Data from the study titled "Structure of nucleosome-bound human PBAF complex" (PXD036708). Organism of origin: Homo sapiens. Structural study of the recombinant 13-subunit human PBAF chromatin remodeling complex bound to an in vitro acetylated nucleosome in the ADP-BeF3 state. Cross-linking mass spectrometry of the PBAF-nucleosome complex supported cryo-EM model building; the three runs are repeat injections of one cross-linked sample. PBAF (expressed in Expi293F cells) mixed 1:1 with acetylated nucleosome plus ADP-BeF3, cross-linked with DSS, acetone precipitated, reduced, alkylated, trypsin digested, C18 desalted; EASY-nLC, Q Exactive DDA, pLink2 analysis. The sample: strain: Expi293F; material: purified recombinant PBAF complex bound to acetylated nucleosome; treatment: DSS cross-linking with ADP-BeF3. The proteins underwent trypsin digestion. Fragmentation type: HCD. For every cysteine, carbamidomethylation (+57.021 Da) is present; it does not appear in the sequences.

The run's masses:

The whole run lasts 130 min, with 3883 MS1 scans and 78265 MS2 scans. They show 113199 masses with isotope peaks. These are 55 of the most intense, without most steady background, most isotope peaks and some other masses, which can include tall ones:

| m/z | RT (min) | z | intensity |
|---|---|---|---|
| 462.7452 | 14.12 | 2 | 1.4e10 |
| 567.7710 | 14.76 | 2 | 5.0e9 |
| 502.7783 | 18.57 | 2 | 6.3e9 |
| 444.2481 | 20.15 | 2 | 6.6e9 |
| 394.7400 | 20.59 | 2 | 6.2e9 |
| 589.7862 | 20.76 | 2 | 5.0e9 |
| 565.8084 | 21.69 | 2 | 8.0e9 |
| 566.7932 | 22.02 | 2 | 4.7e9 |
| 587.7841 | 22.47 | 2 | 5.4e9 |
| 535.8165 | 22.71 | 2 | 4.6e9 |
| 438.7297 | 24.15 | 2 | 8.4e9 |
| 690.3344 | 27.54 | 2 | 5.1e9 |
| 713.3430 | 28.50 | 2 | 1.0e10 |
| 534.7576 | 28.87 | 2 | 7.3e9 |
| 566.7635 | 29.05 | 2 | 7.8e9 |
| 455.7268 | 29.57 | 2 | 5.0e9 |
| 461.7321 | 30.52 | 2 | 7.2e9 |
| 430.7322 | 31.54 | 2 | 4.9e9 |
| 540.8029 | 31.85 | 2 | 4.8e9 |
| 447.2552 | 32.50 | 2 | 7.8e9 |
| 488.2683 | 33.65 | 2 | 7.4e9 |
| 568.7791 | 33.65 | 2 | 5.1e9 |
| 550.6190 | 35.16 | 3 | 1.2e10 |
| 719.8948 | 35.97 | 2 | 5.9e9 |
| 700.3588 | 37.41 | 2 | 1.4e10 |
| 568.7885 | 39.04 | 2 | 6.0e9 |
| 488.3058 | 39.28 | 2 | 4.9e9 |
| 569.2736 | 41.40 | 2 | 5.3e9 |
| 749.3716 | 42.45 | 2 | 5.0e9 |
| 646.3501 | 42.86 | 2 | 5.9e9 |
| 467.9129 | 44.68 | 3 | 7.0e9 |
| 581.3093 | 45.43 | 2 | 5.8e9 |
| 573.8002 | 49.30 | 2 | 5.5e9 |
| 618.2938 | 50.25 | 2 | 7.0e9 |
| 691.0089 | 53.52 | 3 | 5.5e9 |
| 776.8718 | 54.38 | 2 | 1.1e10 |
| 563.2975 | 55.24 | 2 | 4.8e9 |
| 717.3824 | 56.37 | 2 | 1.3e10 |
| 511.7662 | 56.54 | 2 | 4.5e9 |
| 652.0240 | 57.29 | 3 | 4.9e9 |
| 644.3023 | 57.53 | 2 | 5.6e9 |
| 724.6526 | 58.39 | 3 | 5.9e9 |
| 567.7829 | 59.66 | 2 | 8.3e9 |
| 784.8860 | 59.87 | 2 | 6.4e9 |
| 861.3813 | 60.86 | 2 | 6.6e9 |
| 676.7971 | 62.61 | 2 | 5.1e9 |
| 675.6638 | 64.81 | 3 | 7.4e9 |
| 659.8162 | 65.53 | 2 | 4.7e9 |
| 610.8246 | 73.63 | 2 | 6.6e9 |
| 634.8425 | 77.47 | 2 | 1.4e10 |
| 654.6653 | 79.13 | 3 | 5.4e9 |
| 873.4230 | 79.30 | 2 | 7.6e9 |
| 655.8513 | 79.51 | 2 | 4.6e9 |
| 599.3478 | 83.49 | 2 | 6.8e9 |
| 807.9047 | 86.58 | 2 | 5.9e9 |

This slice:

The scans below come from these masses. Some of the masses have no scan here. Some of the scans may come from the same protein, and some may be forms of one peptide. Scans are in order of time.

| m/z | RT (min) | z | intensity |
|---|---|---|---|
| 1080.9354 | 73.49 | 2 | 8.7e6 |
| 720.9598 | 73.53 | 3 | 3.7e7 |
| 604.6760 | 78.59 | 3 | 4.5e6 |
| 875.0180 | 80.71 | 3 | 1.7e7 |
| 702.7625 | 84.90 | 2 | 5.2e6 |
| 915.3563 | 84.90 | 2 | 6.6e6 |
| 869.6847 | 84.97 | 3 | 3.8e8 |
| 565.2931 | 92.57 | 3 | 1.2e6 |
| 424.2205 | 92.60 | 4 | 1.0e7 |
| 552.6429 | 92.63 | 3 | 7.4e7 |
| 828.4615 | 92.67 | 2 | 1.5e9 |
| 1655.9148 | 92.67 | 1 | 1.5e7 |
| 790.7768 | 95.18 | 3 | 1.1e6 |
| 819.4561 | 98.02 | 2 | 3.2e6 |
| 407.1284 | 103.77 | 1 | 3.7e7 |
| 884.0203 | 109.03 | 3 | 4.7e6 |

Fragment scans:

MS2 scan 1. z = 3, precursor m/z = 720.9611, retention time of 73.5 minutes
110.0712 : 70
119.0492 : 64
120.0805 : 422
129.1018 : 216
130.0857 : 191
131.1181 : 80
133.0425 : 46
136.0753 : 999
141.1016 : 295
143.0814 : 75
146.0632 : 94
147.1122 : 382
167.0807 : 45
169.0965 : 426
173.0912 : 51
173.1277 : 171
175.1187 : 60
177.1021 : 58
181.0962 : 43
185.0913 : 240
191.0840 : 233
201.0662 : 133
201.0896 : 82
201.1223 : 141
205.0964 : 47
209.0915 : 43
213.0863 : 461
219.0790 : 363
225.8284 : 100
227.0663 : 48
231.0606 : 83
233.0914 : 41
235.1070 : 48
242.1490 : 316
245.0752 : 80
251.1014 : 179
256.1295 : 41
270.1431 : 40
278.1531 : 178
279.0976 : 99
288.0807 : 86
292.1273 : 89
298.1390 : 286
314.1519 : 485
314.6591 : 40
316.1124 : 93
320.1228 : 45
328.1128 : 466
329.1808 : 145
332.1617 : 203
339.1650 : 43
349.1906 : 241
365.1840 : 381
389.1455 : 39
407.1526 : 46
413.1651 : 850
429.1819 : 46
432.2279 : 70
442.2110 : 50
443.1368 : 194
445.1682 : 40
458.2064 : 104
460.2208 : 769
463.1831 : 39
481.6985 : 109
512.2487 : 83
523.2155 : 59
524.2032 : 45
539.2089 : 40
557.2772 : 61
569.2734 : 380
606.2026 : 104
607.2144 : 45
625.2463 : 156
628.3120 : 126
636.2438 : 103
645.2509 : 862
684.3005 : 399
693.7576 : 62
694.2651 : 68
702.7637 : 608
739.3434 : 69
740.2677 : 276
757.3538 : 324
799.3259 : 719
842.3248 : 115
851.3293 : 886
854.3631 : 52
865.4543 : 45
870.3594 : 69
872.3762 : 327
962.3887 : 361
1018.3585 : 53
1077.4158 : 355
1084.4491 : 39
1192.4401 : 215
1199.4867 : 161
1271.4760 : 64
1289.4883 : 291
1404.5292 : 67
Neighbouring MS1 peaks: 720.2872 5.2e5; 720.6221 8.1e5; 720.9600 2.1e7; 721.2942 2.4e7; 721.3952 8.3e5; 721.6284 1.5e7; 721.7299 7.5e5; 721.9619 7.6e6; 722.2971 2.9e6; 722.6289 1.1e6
Assignment: MSIQPAEDPDDYDDGFSMK
Confidence: 99%
From: SWI/SNF-related matrix-associated actin-dependent regulator of chromatin subfamily E member 1 (SMARCE1, Q969G3)
Fragment matches:
m/z 120.0805: Imm-F
m/z 129.1018: y1-H2O
m/z 130.0857: y1-NH3
m/z 136.0753: Imm-Y
m/z 141.1016: internal PA-CO
m/z 147.1122: y1
m/z 169.0965: internal PA
m/z 173.1277: internal SI-CO
m/z 177.1021: internal GF-CO
m/z 185.0913: internal DP-CO
m/z 191.0840: a2
m/z 201.0662: b2-H2O
m/z 201.1223: internal SI
m/z 205.0964: internal GF
m/z 213.0863: internal DP
m/z 219.0790: b2
m/z 227.0663: internal ED-H2O
m/z 231.0606: internal DD
m/z 235.1070: internal FS
m/z 242.1490: internal IQ
m/z 245.0752: internal ED
m/z 251.1014: internal DY-CO
m/z 278.1531: y2
m/z 279.0976: internal DY
m/z 288.0807: internal DDG
m/z 292.1273: internal GFS
m/z 298.1390: internal PAE
m/z 314.1519: b3-H2O
m/z 316.1124: internal AED
m/z 320.1228: internal DGF
m/z 328.1128: internal DPD
m/z 329.1808: internal SIQ
m/z 332.1617: b3
m/z 365.1840: y3
m/z 407.1526: internal DGFS
m/z 413.1651: internal PAED
m/z 432.2279: a4
m/z 442.2110: b4-H2O
m/z 443.1368: internal DPDD
m/z 460.2208: b4
m/z 481.6985: y8^2+
m/z 512.2487: y4
m/z 539.2089: y9^2+
m/z 557.2772: b5
m/z 569.2734: y5
m/z 606.2026: internal PDDYD
m/z 625.2463: internal PAEDPD
m/z 628.3120: b6
m/z 636.2438: y11-H2O^2+
m/z 645.2509: y11^2+
m/z 684.3005: y6
m/z 693.7576: y12-H2O^2+
m/z 694.2651: y12-H2O^2+ iso1
m/z 702.7637: y12^2+
m/z 739.3434: b7-H2O
m/z 757.3538: b7
m/z 799.3259: y7
m/z 842.3248: y15-H2O^2+
m/z 851.3293: y15^2+
m/z 854.3631: b8-H2O
m/z 872.3762: b8
m/z 962.3887: y8
m/z 1077.4158: y9
m/z 1084.4491: b10
m/z 1192.4401: y10
m/z 1199.4867: b11
m/z 1271.4760: y11-H2O
m/z 1289.4883: y11
m/z 1404.5292: y12

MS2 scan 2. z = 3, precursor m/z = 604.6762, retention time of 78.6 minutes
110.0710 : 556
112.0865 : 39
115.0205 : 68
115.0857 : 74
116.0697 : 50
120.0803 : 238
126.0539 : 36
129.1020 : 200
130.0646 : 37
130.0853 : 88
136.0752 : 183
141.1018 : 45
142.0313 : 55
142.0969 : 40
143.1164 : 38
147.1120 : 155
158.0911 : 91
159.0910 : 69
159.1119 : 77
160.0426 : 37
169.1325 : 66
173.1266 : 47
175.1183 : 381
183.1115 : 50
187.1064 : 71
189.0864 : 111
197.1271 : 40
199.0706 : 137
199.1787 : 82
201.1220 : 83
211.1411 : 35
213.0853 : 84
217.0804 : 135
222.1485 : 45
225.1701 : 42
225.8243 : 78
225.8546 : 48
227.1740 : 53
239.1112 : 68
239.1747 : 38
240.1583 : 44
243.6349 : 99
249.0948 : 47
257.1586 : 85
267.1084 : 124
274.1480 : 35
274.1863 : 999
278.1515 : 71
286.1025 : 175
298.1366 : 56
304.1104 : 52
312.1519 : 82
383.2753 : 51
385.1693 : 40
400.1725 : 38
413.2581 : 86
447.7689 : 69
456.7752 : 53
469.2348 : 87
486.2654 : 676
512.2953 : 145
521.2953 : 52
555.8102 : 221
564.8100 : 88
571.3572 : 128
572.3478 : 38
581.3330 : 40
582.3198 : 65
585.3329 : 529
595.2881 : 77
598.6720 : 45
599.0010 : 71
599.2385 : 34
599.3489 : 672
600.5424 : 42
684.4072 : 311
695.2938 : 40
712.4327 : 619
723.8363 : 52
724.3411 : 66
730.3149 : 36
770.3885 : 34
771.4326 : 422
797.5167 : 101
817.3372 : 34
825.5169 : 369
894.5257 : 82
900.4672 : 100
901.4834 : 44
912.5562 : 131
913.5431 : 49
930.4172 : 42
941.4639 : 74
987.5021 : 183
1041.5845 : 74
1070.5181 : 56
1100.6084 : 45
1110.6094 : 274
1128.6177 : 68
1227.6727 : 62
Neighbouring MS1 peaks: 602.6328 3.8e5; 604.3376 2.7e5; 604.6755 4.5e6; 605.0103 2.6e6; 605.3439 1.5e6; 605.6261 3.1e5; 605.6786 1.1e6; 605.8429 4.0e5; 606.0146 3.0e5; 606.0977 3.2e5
Assignment: RLISEILSESVVPDVR
Confidence: 99%
From: SWI/SNF-related matrix-associated actin-dependent regulator of chromatin subfamily E member 1 (SMARCE1, Q969G3)
Fragment matches:
m/z 112.0865: Imm-R-NH3
m/z 158.0911: y1-NH3
m/z 159.1119: internal SV-CO
m/z 169.1325: internal VP-CO
m/z 173.1266: internal IS-CO
m/z 175.1183: y1
m/z 183.1115: internal IS-H2O
m/z 187.1064: internal SV
m/z 189.0864: internal SE-CO
m/z 197.1271: internal VP
m/z 199.0706: internal SE-H2O
m/z 199.1787: internal LI-CO
m/z 201.1220: internal IS
m/z 213.0853: internal PD
m/z 217.0804: internal SE
m/z 227.1740: internal LI
m/z 243.6349: y4^2+
m/z 257.1586: y2-NH3
m/z 274.1863: y2
m/z 286.1025: internal SES-H2O
m/z 304.1104: internal SES
m/z 312.1519: internal VPD
m/z 383.2753: b3
m/z 413.2581: b7^2+
m/z 447.7689: b8-H2O^2+
m/z 456.7752: b8^2+
m/z 469.2348: y4-NH3
m/z 486.2654: y4
m/z 512.2953: b9-H2O^2+
m/z 521.2953: b9^2+
m/z 555.8102: b10-H2O^2+
m/z 564.8100: b10^2+
m/z 571.3572: a5
m/z 581.3330: b5-H2O
m/z 582.3198: b5-NH3
m/z 585.3329: y5
m/z 598.6720: parent-H2O^3+
m/z 599.0010: parent-NH3^3+
m/z 599.3489: b5
m/z 684.4072: y6
m/z 712.4327: b6
m/z 771.4326: y7
m/z 797.5167: a7
m/z 825.5169: b7
m/z 894.5257: b8-H2O
m/z 900.4672: y8
m/z 912.5562: b8
m/z 987.5021: y9
m/z 1041.5845: b9
m/z 1100.6084: y10
m/z 1110.6094: b10-H2O
m/z 1128.6177: b10
m/z 1227.6727: b11

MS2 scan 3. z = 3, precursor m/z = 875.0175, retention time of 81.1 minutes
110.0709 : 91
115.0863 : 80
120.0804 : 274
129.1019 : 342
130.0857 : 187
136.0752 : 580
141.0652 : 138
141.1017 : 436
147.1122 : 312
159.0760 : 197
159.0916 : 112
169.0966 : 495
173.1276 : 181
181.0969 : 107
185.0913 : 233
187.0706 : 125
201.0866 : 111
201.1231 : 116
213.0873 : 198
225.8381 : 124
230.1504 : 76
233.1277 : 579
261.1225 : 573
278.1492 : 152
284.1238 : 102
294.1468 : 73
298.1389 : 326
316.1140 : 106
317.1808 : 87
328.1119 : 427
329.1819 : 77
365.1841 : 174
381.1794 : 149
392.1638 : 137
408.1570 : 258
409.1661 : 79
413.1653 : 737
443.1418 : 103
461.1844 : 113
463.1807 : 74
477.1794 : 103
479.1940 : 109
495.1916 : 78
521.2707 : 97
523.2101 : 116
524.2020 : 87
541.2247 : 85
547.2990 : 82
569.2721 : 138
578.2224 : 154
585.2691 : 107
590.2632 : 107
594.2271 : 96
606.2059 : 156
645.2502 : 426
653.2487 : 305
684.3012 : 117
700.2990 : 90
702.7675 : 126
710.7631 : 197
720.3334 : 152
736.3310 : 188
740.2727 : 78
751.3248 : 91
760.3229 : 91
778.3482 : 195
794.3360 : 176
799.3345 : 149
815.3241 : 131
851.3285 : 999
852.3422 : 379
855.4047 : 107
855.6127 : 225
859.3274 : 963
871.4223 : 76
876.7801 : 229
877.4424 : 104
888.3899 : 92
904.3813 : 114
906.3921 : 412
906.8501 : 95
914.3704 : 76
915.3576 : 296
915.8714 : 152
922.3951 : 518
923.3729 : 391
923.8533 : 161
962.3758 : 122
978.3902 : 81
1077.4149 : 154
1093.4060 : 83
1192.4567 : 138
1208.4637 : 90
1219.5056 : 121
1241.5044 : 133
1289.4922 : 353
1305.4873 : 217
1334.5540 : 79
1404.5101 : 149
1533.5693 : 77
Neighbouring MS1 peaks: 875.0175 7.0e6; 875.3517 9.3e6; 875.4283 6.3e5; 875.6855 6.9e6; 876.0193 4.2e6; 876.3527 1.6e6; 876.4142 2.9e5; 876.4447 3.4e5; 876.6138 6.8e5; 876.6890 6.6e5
Relative to scan 1, this peptide measures about 462.17 Da heavier. Recurring here: scan 1's y6, y7, y9, y11, y11^2+, y12, y12^2+ and y15^2+. Shifted by that mass: scan 1's b3 to 794.3360 (b7 here), b4 to 922.3951 (b8 here), b8 to 1334.5540 (b12 here).
Assignment: GEPYM(+15.99)SIQPAEDPDDYDDGFSMK
Confidence: 99%
From: SWI/SNF-related matrix-associated actin-dependent regulator of chromatin subfamily E member 1 (SMARCE1, Q969G3)
Fragment matches:
m/z 120.0804: Imm-F
m/z 129.1019: y1-H2O
m/z 130.0857: y1-NH3
m/z 136.0752: Imm-Y
m/z 147.1122: y1
m/z 159.0760: a2
m/z 187.0706: b2
m/z 261.1225: y2-NH3
m/z 278.1492: y2
m/z 284.1238: b3
m/z 298.1389: internal PAE
m/z 316.1140: internal AED
m/z 328.1119: internal DPD
m/z 329.1819: internal SIQ
m/z 365.1841: y3
m/z 408.1570: internal PYM(+15.99)
m/z 413.1653: internal PAED
m/z 443.1418: internal DPDD
m/z 495.1916: internal PYM(+15.99)S
m/z 569.2721: y5
m/z 594.2271: b5
m/z 606.2059: internal PDDYD
m/z 645.2502: y11^2+
m/z 684.3012: y6
m/z 702.7675: y12^2+
m/z 736.3310: internal PYM(+15.99)SIQ
m/z 794.3360: b7
m/z 799.3345: y7
m/z 851.3285: y15^2+
m/z 904.3813: b8-H2O
m/z 906.8501: y16-NH3^2+
m/z 915.3576: y16^2+
m/z 922.3951: b8
m/z 1077.4149: y9
m/z 1289.4922: y11
m/z 1334.5540: b12
m/z 1404.5101: y12
m/z 1533.5693: y13

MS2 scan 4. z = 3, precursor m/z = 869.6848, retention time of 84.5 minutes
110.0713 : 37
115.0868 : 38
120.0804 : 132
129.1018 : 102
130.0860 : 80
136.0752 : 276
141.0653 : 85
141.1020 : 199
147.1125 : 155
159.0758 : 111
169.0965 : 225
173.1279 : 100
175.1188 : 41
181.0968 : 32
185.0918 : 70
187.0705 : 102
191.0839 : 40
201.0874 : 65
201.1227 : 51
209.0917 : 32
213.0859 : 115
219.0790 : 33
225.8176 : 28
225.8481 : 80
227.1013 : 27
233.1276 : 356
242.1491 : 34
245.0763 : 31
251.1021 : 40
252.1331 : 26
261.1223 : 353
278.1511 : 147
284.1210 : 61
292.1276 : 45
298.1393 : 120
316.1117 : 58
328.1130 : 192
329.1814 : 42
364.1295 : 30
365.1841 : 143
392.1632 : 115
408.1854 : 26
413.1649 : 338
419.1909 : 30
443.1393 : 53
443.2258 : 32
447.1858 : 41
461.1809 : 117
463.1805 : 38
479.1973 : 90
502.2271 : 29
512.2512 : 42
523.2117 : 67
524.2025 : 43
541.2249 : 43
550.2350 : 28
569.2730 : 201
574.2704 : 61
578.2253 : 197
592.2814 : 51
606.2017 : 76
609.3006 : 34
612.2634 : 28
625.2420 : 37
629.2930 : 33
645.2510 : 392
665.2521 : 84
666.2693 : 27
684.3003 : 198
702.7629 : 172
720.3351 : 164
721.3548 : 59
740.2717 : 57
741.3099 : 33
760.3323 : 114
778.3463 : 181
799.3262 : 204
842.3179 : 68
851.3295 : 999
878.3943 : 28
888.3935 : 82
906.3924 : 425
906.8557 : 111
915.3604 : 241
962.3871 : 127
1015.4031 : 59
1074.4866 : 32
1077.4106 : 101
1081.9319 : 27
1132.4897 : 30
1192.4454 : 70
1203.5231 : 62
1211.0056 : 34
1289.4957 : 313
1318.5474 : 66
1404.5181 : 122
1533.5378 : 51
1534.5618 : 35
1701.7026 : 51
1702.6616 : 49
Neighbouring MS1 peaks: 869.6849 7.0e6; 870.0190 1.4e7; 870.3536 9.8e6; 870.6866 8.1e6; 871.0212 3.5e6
Compared with scan 3, this peptide measures about 16.00 Da lighter. Recurring here: scan 3's y7, y9, y11, y11^2+, y12, y12^2+, y15^2+ and y16^2+. Shifted by that mass: scan 3's b5 to 578.2253, b7 to 778.3463, b8 to 906.3924, b12 to 1318.5474.
Assignment: GEPYMSIQPAEDPDDYDDGFSMK
Confidence: 99%
From: SWI/SNF-related matrix-associated actin-dependent regulator of chromatin subfamily E member 1 (SMARCE1, Q969G3)
Fragment matches:
m/z 120.0804: Imm-F
m/z 129.1018: y1-H2O
m/z 130.0860: y1-NH3
m/z 136.0752: Imm-Y
m/z 141.1020: internal PA-CO
m/z 147.1125: y1
m/z 159.0758: a2
m/z 169.0965: internal PA
m/z 173.1279: internal SI-CO
m/z 185.0918: internal DP-CO
m/z 187.0705: b2
m/z 191.0839: internal MS-CO
m/z 201.0874: internal AE
m/z 201.1227: internal SI
m/z 209.0917: internal EP-H2O
m/z 213.0859: internal DP
m/z 219.0790: internal MS
m/z 227.1013: internal EP
m/z 242.1491: internal IQ
m/z 245.0763: internal ED
m/z 261.1223: y2-NH3
m/z 278.1511: y2
m/z 284.1210: b3
m/z 292.1276: internal GFS
m/z 298.1393: internal PAE
m/z 316.1117: internal AED
m/z 328.1130: internal DPD
m/z 329.1814: internal SIQ
m/z 365.1841: y3
m/z 392.1632: internal PYM
m/z 413.1649: internal PAED
m/z 419.1909: a4
m/z 443.1393: internal DPDD
m/z 447.1858: b4
m/z 479.1973: internal PYMS
m/z 512.2512: y4
m/z 569.2730: y5
m/z 578.2253: b5
m/z 592.2814: internal PYMSI
m/z 606.2017: internal PDDYD
m/z 625.2420: internal PAEDPD
m/z 645.2510: y11^2+
m/z 665.2521: b6
m/z 684.3003: y6
m/z 702.7629: y12^2+
m/z 720.3351: internal PYMSIQ
m/z 760.3323: b7-H2O
m/z 778.3463: b7
m/z 799.3262: y7
m/z 842.3179: y15-H2O^2+
m/z 851.3295: y15^2+
m/z 888.3935: b8-H2O
m/z 906.3924: b8
m/z 906.8557: y16-NH3^2+
m/z 915.3604: y16^2+
m/z 962.3871: y8
m/z 1074.4866: b10
m/z 1077.4106: y9
m/z 1192.4454: y10
m/z 1203.5231: b11
m/z 1211.0056: y21^2+
m/z 1289.4957: y11
m/z 1318.5474: b12
m/z 1404.5181: y12

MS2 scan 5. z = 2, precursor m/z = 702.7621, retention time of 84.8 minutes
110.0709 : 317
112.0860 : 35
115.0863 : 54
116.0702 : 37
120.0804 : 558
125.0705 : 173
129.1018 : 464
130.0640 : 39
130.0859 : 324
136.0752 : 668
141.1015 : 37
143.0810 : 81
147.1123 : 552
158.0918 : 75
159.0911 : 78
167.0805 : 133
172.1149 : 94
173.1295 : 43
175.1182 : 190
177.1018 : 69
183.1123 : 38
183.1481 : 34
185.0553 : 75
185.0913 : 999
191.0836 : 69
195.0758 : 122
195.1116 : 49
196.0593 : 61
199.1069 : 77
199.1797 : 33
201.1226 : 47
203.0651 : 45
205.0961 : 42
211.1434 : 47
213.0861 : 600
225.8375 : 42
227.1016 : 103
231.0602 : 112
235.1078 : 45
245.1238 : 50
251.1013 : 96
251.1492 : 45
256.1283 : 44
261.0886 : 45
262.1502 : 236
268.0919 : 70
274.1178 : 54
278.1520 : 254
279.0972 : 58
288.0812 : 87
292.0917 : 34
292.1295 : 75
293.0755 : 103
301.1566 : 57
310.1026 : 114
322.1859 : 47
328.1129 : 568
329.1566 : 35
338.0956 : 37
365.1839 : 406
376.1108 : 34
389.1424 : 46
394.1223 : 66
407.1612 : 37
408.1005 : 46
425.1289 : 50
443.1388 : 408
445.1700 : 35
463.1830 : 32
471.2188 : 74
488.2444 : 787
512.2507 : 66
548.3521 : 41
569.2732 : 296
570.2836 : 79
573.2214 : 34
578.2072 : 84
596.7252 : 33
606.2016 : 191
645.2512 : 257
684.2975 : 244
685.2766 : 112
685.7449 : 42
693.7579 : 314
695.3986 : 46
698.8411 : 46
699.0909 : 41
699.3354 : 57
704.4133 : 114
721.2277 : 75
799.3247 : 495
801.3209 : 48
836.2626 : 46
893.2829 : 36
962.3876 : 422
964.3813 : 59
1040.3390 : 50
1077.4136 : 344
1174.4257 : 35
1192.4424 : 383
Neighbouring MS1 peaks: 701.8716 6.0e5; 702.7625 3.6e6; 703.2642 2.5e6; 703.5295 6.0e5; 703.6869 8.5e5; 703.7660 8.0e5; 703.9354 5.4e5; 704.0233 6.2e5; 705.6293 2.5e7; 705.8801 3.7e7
Compared with scan 1, the neutral mass is about 756.35 Da lighter. Shared peaks include that scan's y4, y5, y6, y7, y8, y9, y10 and y11^2+. Shifted by that mass: that scan's b11 to 443.1388 (b4 here).
Assignment: DPDDYDDGFSMK
Confidence: 99%
From: SWI/SNF-related matrix-associated actin-dependent regulator of chromatin subfamily E member 1 (SMARCE1, Q969G3)
Fragment matches:
m/z 120.0804: Imm-F
m/z 129.1018: y1-H2O
m/z 130.0859: y1-NH3
m/z 136.0752: Imm-Y
m/z 147.1123: y1
m/z 177.1018: internal GF-CO
m/z 185.0913: a2
m/z 195.0758: b2-H2O
m/z 203.0651: internal DD-CO
m/z 205.0961: internal GF
m/z 213.0861: b2
m/z 231.0602: internal DD
m/z 235.1078: internal FS
m/z 251.1013: internal DY-CO
m/z 274.1178: internal GFS-H2O
m/z 278.1520: y2
m/z 279.0972: internal DY
m/z 288.0812: internal DDG
m/z 292.1295: internal GFS
m/z 310.1026: b3-H2O
m/z 328.1129: b3
m/z 365.1839: y3
m/z 394.1223: internal DDY
m/z 425.1289: b4-H2O
m/z 443.1388: b4
m/z 512.2507: y4
m/z 569.2732: y5
m/z 578.2072: a5
m/z 596.7252: y10^2+
m/z 606.2016: b5
m/z 645.2512: y11^2+
m/z 684.2975: y6
m/z 693.7579: parent-H2O^2+
m/z 721.2277: b6
m/z 799.3247: y7
m/z 836.2626: b7
m/z 893.2829: b8
m/z 962.3876: y8
m/z 1040.3390: b9
m/z 1077.4136: y9
m/z 1174.4257: y10-H2O
m/z 1192.4424: y10

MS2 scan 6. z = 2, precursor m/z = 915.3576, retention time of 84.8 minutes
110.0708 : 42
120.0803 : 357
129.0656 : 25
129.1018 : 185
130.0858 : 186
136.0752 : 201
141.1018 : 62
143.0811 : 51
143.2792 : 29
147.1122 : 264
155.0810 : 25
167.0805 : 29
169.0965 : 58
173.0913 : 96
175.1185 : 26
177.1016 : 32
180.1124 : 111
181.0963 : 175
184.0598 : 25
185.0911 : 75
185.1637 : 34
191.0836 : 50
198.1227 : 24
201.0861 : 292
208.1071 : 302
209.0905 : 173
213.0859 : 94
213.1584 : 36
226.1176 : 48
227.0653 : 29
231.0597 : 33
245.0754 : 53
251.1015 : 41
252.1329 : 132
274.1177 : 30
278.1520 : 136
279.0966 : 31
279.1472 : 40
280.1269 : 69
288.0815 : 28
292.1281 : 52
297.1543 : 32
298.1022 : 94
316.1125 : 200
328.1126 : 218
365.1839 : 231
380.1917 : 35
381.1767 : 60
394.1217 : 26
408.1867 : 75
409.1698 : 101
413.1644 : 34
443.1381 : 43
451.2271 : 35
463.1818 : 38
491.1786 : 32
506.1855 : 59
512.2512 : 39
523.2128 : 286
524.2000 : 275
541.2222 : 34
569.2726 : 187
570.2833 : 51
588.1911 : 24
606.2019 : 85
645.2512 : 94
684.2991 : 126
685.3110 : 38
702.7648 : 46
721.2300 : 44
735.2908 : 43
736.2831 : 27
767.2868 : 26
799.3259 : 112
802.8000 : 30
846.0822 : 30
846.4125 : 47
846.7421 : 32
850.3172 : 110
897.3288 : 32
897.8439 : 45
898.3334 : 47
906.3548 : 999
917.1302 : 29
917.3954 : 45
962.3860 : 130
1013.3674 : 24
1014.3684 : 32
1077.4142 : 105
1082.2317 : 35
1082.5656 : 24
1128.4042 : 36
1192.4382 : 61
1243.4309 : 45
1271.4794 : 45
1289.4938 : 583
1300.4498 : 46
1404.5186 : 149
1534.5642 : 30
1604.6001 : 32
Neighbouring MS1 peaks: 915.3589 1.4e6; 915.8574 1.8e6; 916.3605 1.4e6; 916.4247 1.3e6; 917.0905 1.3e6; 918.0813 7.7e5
Relative to scan 1, this peptide measures about 331.16 Da lighter. The peaks in common include scan 1's y7, y8, y9, y10, y11, y11^2+, y12 and y12^2+. Moved by the same mass: that scan's b5 to 226.1176 (b2 here), b6 to 297.1543 (b3 here), b8 to 541.2222 (b5 here).
Assignment: QPAEDPDDYDDGFSMK
Confidence: 99%
From: SWI/SNF-related matrix-associated actin-dependent regulator of chromatin subfamily E member 1 (SMARCE1, Q969G3)
Fragment matches:
m/z 120.0803: Imm-F
m/z 129.1018: y1-H2O
m/z 130.0858: y1-NH3
m/z 136.0752: Imm-Y
m/z 141.1018: internal PA-CO
m/z 147.1122: y1
m/z 169.0965: internal PA
m/z 173.0913: internal AE-CO
m/z 185.0911: internal DP-CO
m/z 198.1227: a2
m/z 201.0861: internal AE
m/z 208.1071: b2-H2O
m/z 209.0905: b2-NH3
m/z 213.0859: internal DP
m/z 226.1176: b2
m/z 227.0653: internal ED-H2O
m/z 231.0597: internal DD
m/z 245.0754: internal ED
m/z 251.1015: internal DY-CO
m/z 274.1177: internal GFS-H2O
m/z 278.1520: y2
m/z 279.0966: internal DY
m/z 279.1472: b3-H2O
m/z 280.1269: b3-NH3
m/z 288.0815: internal DDG
m/z 292.1281: internal GFS
m/z 297.1543: b3
m/z 298.1022: internal AED-H2O
m/z 316.1125: internal AED
m/z 328.1126: internal DPD
m/z 365.1839: y3
m/z 394.1217: internal DDY
m/z 408.1867: b4-H2O
m/z 409.1698: b4-NH3
m/z 413.1644: internal PAED
m/z 443.1381: internal DPDD
m/z 491.1786: internal PDDY
m/z 512.2512: y4
m/z 523.2128: b5-H2O
m/z 524.2000: b5-NH3
m/z 541.2222: b5
m/z 569.2726: y5
m/z 606.2019: internal PDDYD
m/z 645.2512: y11^2+
m/z 684.2991: y6
m/z 702.7648: y12^2+
m/z 721.2300: internal PDDYDD
m/z 735.2908: b7-H2O
m/z 767.2868: y13^2+
m/z 799.3259: y7
m/z 802.8000: y14^2+
m/z 850.3172: b8-H2O
m/z 906.3548: parent-H2O^2+
m/z 962.3860: y8
m/z 1014.3684: b9-NH3
m/z 1077.4142: y9
m/z 1128.4042: b10-H2O
m/z 1192.4382: y10
m/z 1243.4309: b11-H2O
m/z 1271.4794: y11-H2O
m/z 1289.4938: y11
m/z 1300.4498: b12-H2O
m/z 1404.5186: y12
m/z 1534.5642: b14-H2O
m/z 1604.6001: y14

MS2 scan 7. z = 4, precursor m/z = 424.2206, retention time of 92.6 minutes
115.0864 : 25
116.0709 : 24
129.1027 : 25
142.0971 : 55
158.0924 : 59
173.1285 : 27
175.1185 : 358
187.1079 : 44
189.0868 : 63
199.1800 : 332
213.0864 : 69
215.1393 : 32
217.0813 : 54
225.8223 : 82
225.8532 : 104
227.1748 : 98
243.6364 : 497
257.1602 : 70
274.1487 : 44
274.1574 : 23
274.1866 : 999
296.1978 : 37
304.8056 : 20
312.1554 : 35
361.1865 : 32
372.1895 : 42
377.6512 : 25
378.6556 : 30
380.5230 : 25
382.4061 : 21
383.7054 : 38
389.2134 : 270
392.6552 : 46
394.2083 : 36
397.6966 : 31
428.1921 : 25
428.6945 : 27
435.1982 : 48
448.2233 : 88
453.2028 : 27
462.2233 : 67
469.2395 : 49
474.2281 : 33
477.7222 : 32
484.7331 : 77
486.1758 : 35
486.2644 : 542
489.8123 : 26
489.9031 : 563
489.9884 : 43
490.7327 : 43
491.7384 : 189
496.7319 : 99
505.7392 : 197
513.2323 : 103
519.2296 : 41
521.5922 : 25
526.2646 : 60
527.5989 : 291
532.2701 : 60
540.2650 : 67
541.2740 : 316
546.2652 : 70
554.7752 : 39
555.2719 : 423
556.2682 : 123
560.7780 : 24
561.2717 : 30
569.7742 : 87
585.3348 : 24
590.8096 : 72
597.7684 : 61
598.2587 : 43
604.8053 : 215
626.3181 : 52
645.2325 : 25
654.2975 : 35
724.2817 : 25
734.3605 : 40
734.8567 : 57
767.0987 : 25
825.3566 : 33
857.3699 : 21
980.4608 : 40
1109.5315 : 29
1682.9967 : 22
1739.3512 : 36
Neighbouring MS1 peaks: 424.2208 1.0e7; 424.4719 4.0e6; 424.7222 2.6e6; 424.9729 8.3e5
Relative to scan 2, this peptide measures about 118.15 Da lighter. Recurring here: scan 2's y1, y2, y4, y4^2+ and y5. Shifted by that mass: that scan's b11 to 1109.5315 (b10 here).
Assignment: LISEILSESVVPDVR with a calcium ion in place of two protons (+37.947 Da); the site is not settled
Confidence: 90%
From: SWI/SNF-related matrix-associated actin-dependent regulator of chromatin subfamily E member 1 (SMARCE1, Q969G3)
Fragment matches:
m/z 158.0924: y1-NH3
m/z 175.1185: y1
m/z 187.1079: internal SV
m/z 189.0868: internal SE-CO
m/z 199.1800: a2
m/z 213.0864: internal PD
m/z 217.0813: internal SE
m/z 227.1748: b2
m/z 243.6364: y4^2+
m/z 257.1602: y2-NH3
m/z 274.1866: y2
m/z 296.1978: b3-H2O
m/z 312.1554: internal VPD
m/z 372.1895: y3-NH3
m/z 389.2134: y3
m/z 469.2395: y4-NH3
m/z 486.2644: y4
m/z 513.2323: y9^2+
m/z 569.7742: y10^2+
m/z 585.3348: y5
m/z 626.3181: y11^2+
m/z 734.3605: y13^2+
m/z 734.8567: y13^2+ iso1
m/z 1109.5315: b10

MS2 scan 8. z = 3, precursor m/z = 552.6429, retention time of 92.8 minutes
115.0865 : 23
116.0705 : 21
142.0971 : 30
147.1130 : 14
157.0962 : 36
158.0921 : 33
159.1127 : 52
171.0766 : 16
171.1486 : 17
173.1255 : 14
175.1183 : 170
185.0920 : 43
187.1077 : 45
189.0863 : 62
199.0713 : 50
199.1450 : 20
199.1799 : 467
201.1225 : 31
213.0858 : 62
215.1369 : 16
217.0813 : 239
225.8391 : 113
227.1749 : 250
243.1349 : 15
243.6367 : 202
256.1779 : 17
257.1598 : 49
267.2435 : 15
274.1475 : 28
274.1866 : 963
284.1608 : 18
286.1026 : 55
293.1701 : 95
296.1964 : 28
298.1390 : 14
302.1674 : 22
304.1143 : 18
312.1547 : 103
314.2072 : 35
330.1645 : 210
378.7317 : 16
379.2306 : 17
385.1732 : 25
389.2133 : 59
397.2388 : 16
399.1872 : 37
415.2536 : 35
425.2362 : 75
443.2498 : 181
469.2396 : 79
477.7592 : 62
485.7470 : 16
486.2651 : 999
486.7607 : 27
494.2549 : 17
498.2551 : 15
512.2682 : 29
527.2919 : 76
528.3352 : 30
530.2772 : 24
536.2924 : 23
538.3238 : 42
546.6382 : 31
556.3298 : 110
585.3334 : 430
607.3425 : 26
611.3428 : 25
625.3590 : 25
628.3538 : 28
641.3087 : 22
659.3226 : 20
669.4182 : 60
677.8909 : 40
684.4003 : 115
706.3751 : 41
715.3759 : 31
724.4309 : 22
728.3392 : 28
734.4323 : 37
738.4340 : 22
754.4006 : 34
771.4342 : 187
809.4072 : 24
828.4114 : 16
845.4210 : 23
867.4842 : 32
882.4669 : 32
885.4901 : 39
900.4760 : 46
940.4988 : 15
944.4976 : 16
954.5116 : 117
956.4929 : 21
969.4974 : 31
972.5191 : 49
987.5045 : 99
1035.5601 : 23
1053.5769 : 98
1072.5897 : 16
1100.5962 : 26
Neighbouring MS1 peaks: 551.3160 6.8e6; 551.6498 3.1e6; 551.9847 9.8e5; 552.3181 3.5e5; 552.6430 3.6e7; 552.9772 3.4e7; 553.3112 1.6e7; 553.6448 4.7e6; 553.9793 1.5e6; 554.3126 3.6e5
Relative to scan 7, the neutral mass is about 37.95 Da lighter. The peaks in common include that scan's b2, y1, y2, y3, y4, y4^2+ and y5. Shifted by that mass, divided by the ion's charge: scan 7's y9^2+ to 494.2549, y11^2+ to 607.3425, y13^2+ to 715.3759.
Assignment: LISEILSESVVPDVR
Confidence: 99%
From: SWI/SNF-related matrix-associated actin-dependent regulator of chromatin subfamily E member 1 (SMARCE1, Q969G3)
Fragment matches:
m/z 158.0921: y1-NH3
m/z 159.1127: internal SV-CO
m/z 171.1486: internal VV-CO
m/z 175.1183: y1
m/z 185.0920: internal PD-CO
m/z 187.1077: internal SV
m/z 189.0863: internal SE-CO
m/z 199.0713: internal SE-H2O
m/z 199.1450: internal VV
m/z 199.1799: a2
m/z 201.1225: internal IS
m/z 213.0858: internal PD
m/z 215.1369: internal EI-CO
m/z 217.0813: internal SE
m/z 227.1749: b2
m/z 243.1349: internal EI
m/z 243.6367: y4^2+
m/z 256.1779: y2-H2O
m/z 257.1598: y2-NH3
m/z 274.1866: y2
m/z 284.1608: y5-H2O^2+
m/z 286.1026: internal SES-H2O
m/z 293.1701: y5^2+
m/z 296.1964: b3-H2O
m/z 304.1143: internal SES
m/z 312.1547: internal VPD
m/z 314.2072: b3
m/z 330.1645: internal ISE
m/z 389.2133: y3
m/z 415.2536: a4
m/z 425.2362: b4-H2O
m/z 443.2498: b4
m/z 469.2396: y4-NH3
m/z 485.7470: y9-NH3^2+
m/z 486.2651: y4
m/z 494.2549: y9^2+
m/z 528.3352: a5
m/z 538.3238: b5-H2O
m/z 546.6382: parent-H2O^3+
m/z 556.3298: b5
m/z 585.3334: y5
m/z 607.3425: y11^2+
m/z 669.4182: b6
m/z 684.4003: y6
m/z 706.3751: y13-H2O^2+
m/z 715.3759: y13^2+
m/z 738.4340: b7-H2O
m/z 754.4006: y7-NH3
m/z 771.4342: y7
m/z 867.4842: b8-H2O
m/z 882.4669: y8-H2O
m/z 885.4901: b8
m/z 900.4760: y8
m/z 954.5116: b9-H2O
m/z 969.4974: y9-H2O
m/z 972.5191: b9
m/z 987.5045: y9
m/z 1053.5769: b10-H2O
m/z 1100.5962: y10

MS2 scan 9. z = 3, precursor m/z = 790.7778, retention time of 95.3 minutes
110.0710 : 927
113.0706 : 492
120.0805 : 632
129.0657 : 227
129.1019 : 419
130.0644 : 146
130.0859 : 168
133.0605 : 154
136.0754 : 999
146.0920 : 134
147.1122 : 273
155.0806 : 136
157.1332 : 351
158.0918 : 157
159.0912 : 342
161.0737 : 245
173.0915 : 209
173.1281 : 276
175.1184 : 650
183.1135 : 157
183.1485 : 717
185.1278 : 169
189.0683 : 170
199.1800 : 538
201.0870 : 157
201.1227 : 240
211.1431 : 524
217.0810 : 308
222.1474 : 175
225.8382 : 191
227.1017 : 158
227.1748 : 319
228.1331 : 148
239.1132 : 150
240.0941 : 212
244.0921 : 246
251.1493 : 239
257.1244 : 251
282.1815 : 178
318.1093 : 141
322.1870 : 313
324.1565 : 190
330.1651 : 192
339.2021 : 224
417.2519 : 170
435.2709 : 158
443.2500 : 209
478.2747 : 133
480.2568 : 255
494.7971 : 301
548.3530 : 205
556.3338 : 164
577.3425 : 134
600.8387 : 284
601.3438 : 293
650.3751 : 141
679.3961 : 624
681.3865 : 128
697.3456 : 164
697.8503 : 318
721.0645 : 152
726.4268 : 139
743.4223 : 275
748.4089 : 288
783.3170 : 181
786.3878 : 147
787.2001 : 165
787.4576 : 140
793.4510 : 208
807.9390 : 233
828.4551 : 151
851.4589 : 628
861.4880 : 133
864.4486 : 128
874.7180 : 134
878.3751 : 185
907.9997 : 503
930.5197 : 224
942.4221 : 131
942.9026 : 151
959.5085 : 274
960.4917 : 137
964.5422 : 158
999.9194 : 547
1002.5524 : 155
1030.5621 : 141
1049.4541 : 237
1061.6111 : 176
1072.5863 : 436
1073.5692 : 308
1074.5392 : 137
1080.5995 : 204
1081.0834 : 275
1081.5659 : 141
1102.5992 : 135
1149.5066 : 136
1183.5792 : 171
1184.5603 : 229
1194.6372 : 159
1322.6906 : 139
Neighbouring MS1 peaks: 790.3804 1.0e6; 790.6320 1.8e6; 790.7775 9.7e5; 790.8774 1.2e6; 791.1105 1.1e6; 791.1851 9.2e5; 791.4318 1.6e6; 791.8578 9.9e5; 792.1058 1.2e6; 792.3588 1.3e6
Relative to scan 8, the neutral mass is about 714.40 Da heavier. The peaks in common include that scan's b2, b4, b5 and y1. Moved by the same mass, divided by the ion's charge: scan 8's y4^2+ to 600.8387 (y11^2+ here), y5^2+ to 650.3751 (y12^2+ here), y9^2+ to 851.4589 (y16^2+ here), y11^2+ to 964.5422 (y18^2+ here), y13^2+ to 1072.5863 (y20^2+ here).
Assignment: LISEILSESVVPDVRSVVTTAR
Confidence: 90%
From: SWI/SNF-related matrix-associated actin-dependent regulator of chromatin subfamily E member 1 (SMARCE1, Q969G3)
Fragment matches:
m/z 158.0918: y1-NH3
m/z 175.1184: y1
m/z 199.1800: a2
m/z 227.1748: b2
m/z 443.2500: b4
m/z 494.7971: y9^2+
m/z 556.3338: b5
m/z 600.8387: y11^2+
m/z 601.3438: y11^2+ iso1
m/z 650.3751: y12^2+
m/z 743.4223: y14^2+
m/z 807.9390: y15^2+
m/z 851.4589: y16^2+
m/z 907.9997: y17^2+
m/z 964.5422: y18^2+
m/z 1072.5863: y20^2+
Probably mixed in: LNIHVGNISLVDQFEWDMSEKENSPEK [z=4] - y1 147.1122, b2 228.1331, b4 478.2747, b5 577.3425, b7 748.4089, b8 861.4880, b10 1061.6111

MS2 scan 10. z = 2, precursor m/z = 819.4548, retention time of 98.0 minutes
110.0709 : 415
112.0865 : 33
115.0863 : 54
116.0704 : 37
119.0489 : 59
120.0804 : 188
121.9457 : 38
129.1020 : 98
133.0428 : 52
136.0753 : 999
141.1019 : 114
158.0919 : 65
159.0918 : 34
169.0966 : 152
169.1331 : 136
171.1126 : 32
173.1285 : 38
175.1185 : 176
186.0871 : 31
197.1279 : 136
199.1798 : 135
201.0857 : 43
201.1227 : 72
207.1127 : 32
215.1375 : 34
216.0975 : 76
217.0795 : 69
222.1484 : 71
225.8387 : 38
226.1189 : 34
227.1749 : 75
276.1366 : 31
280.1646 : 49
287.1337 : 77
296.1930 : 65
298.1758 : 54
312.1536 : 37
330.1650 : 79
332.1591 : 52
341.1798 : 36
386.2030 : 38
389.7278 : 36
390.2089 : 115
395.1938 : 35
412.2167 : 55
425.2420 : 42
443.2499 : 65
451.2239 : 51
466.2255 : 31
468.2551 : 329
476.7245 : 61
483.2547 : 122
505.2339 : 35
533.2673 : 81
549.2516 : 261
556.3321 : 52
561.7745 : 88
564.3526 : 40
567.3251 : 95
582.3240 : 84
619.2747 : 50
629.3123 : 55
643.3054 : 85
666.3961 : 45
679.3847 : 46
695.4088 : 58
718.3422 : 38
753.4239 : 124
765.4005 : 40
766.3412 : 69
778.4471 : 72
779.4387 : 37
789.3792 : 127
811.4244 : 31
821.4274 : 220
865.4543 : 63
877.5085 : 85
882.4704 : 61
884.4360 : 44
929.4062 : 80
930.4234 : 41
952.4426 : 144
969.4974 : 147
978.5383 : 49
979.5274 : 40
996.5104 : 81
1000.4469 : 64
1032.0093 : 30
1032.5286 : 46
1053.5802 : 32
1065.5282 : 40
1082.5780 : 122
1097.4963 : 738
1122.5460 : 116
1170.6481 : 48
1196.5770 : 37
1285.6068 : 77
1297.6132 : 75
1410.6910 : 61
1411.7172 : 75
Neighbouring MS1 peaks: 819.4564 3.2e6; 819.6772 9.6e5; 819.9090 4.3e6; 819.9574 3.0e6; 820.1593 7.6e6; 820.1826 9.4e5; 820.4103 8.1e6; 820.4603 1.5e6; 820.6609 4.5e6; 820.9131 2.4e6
Against scan 8, the neutral mass is about 18.01 Da lighter. The peaks in common include that scan's b2, b4, b5 and y1. Moved by the same mass: that scan's y4 to 468.2551, y5 to 567.3251, y6 to 666.3961, y7 to 753.4239, y8 to 882.4704.
Assignment: LISEILSESVVPD(-18.01)VR
Confidence: 85%
Other candidates: other (confidence 15%)
From: SWI/SNF-related matrix-associated actin-dependent regulator of chromatin subfamily E member 1 (SMARCE1, Q969G3)
Fragment matches:
m/z 112.0865: Imm-R-NH3
m/z 158.0919: y1-NH3
m/z 175.1185: y1
m/z 199.1798: a2
m/z 227.1749: b2
m/z 296.1930: b3-H2O
m/z 312.1536: internal ISE-H2O
m/z 330.1650: internal ISE
m/z 425.2420: b4-H2O
m/z 443.2499: b4
m/z 451.2239: y4-NH3
m/z 468.2551: y4
m/z 556.3321: b5
m/z 567.3251: y5
m/z 666.3961: y6
m/z 753.4239: y7
m/z 882.4704: y8
m/z 969.4974: y9
m/z 1053.5802: b10-H2O
m/z 1082.5780: y10
m/z 1170.6481: b11

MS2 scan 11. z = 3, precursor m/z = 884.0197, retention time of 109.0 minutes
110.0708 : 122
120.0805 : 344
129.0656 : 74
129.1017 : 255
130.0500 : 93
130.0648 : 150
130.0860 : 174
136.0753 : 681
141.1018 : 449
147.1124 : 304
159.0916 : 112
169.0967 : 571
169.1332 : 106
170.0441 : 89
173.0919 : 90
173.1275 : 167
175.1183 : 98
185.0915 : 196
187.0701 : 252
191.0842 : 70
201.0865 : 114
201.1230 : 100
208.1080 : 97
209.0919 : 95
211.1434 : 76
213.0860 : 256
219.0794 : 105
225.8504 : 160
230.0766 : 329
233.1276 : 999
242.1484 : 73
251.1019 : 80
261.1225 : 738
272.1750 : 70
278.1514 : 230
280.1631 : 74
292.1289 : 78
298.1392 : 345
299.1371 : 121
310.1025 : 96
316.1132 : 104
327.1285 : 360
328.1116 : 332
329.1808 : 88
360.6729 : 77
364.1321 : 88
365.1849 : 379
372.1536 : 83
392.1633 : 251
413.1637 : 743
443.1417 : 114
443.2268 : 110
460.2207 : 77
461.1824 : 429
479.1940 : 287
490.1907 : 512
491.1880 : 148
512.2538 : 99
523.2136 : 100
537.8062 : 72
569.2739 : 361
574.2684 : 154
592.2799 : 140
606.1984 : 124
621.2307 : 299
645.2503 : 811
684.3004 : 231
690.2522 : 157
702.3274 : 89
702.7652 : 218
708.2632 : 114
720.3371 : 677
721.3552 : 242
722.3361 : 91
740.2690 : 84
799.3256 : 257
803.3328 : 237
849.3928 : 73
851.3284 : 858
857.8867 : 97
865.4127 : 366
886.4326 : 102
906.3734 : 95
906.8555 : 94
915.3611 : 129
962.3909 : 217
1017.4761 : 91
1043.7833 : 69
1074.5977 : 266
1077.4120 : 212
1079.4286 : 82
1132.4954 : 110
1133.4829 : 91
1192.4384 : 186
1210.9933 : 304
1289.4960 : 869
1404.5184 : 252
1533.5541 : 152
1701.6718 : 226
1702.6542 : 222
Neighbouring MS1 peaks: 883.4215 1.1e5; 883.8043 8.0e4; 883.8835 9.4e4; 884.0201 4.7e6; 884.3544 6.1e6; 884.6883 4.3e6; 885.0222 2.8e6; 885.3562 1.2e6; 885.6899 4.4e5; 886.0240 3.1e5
Compared with scan 4, the neutral mass is about 43.00 Da heavier. The peaks in common include that scan's y10, y11, y11^2+, y12, y12^2+, y15^2+, y16^2+ and y21^2+. Moved by the same mass: scan 4's b2 to 230.0766, b3 to 327.1285, b4 to 490.1907, b5 to 621.2307, b6 to 708.2632.
Assignment: (+43.01)-GEPYMSIQPAEDPDDYDDGFSMK
Confidence: 90%
From: SWI/SNF-related matrix-associated actin-dependent regulator of chromatin subfamily E member 1 (SMARCE1, Q969G3)
Fragment matches:
m/z 120.0805: Imm-F
m/z 129.1017: y1-H2O
m/z 130.0860: y1-NH3
m/z 136.0753: Imm-Y
m/z 141.1018: internal PA-CO
m/z 147.1124: y1
m/z 169.0967: internal PA
m/z 173.0919: internal AE-CO
m/z 173.1275: internal SI-CO
m/z 185.0915: internal DP-CO
m/z 191.0842: internal MS-CO
m/z 201.0865: internal AE
m/z 201.1230: internal SI
m/z 213.0860: internal DP
m/z 219.0794: internal MS
m/z 230.0766: b2
m/z 242.1484: internal IQ
m/z 261.1225: y2-NH3
m/z 278.1514: y2
m/z 292.1289: internal GFS
m/z 298.1392: internal PAE
m/z 299.1371: a3
m/z 316.1132: internal AED
m/z 327.1285: b3
m/z 328.1116: internal DPD
m/z 329.1808: internal SIQ
m/z 365.1849: y3
m/z 392.1633: internal PYM
m/z 413.1637: internal PAED
m/z 443.1417: internal DPDD
m/z 460.2207: internal MSIQ
m/z 479.1940: internal PYMS
m/z 490.1907: b4
m/z 512.2538: y4
m/z 569.2739: y5
m/z 592.2799: internal PYMSI
m/z 606.1984: internal PDDYD
m/z 621.2307: b5
m/z 645.2503: y11^2+
m/z 684.3004: y6
m/z 690.2522: b6-H2O
m/z 702.7652: y12^2+
m/z 708.2632: b6
m/z 720.3371: internal PYMSIQ
m/z 799.3256: y7
m/z 803.3328: b7-H2O
m/z 851.3284: y15^2+
m/z 906.8555: y16-NH3^2+
m/z 915.3611: y16^2+
m/z 962.3909: y8
m/z 1077.4120: y9
m/z 1192.4384: y10
m/z 1210.9933: y21^2+
m/z 1289.4960: y11
m/z 1404.5184: y12
m/z 1533.5541: y13

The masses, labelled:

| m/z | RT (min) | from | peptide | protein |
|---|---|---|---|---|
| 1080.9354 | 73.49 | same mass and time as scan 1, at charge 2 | MSIQPAEDPDDYDDGFSMK | SMARCE1 |
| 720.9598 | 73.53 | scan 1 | MSIQPAEDPDDYDDGFSMK | SMARCE1 |
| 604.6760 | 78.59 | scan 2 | RLISEILSESVVPDVR | SMARCE1 |
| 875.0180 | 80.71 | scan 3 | GEPYM(+15.99)SIQPAEDPDDYDDGFSMK | SMARCE1 |
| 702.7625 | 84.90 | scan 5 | DPDDYDDGFSMK | SMARCE1 |
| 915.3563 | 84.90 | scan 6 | QPAEDPDDYDDGFSMK | SMARCE1 |
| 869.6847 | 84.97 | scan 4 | GEPYMSIQPAEDPDDYDDGFSMK | SMARCE1 |
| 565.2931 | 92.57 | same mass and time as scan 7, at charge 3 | LISEILSESVVPDVR and a calcium ion in place of two protons (+37.947 Da), position not fixed by the fragments | SMARCE1 |
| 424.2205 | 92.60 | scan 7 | LISEILSESVVPDVR, carrying a calcium ion in place of two protons (+37.947 Da) at an undetermined site | SMARCE1 |
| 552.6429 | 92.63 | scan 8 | LISEILSESVVPDVR | SMARCE1 |
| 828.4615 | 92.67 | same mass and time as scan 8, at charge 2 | LISEILSESVVPDVR | SMARCE1 |
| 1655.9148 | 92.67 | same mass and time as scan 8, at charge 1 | LISEILSESVVPDVR | SMARCE1 |
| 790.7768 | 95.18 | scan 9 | LISEILSESVVPDVRSVVTTAR | SMARCE1 |
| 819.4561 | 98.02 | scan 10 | LISEILSESVVPD(-18.01)VR | SMARCE1 |
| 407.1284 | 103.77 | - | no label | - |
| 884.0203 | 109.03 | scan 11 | (+43.01)-GEPYMSIQPAEDPDDYDDGFSMK | SMARCE1 |

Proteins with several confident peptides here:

- Scans 1, 2, 3, 4, 5, 6, 7, 8, 9, 10 and 11: 7 peptides of SWI/SNF-related matrix-associated actin-dependent regulator of chromatin subfamily E member 1 (SMARCE1, Q969G3). These scans cover residues 167-189 and 201-223 of its 411 residues.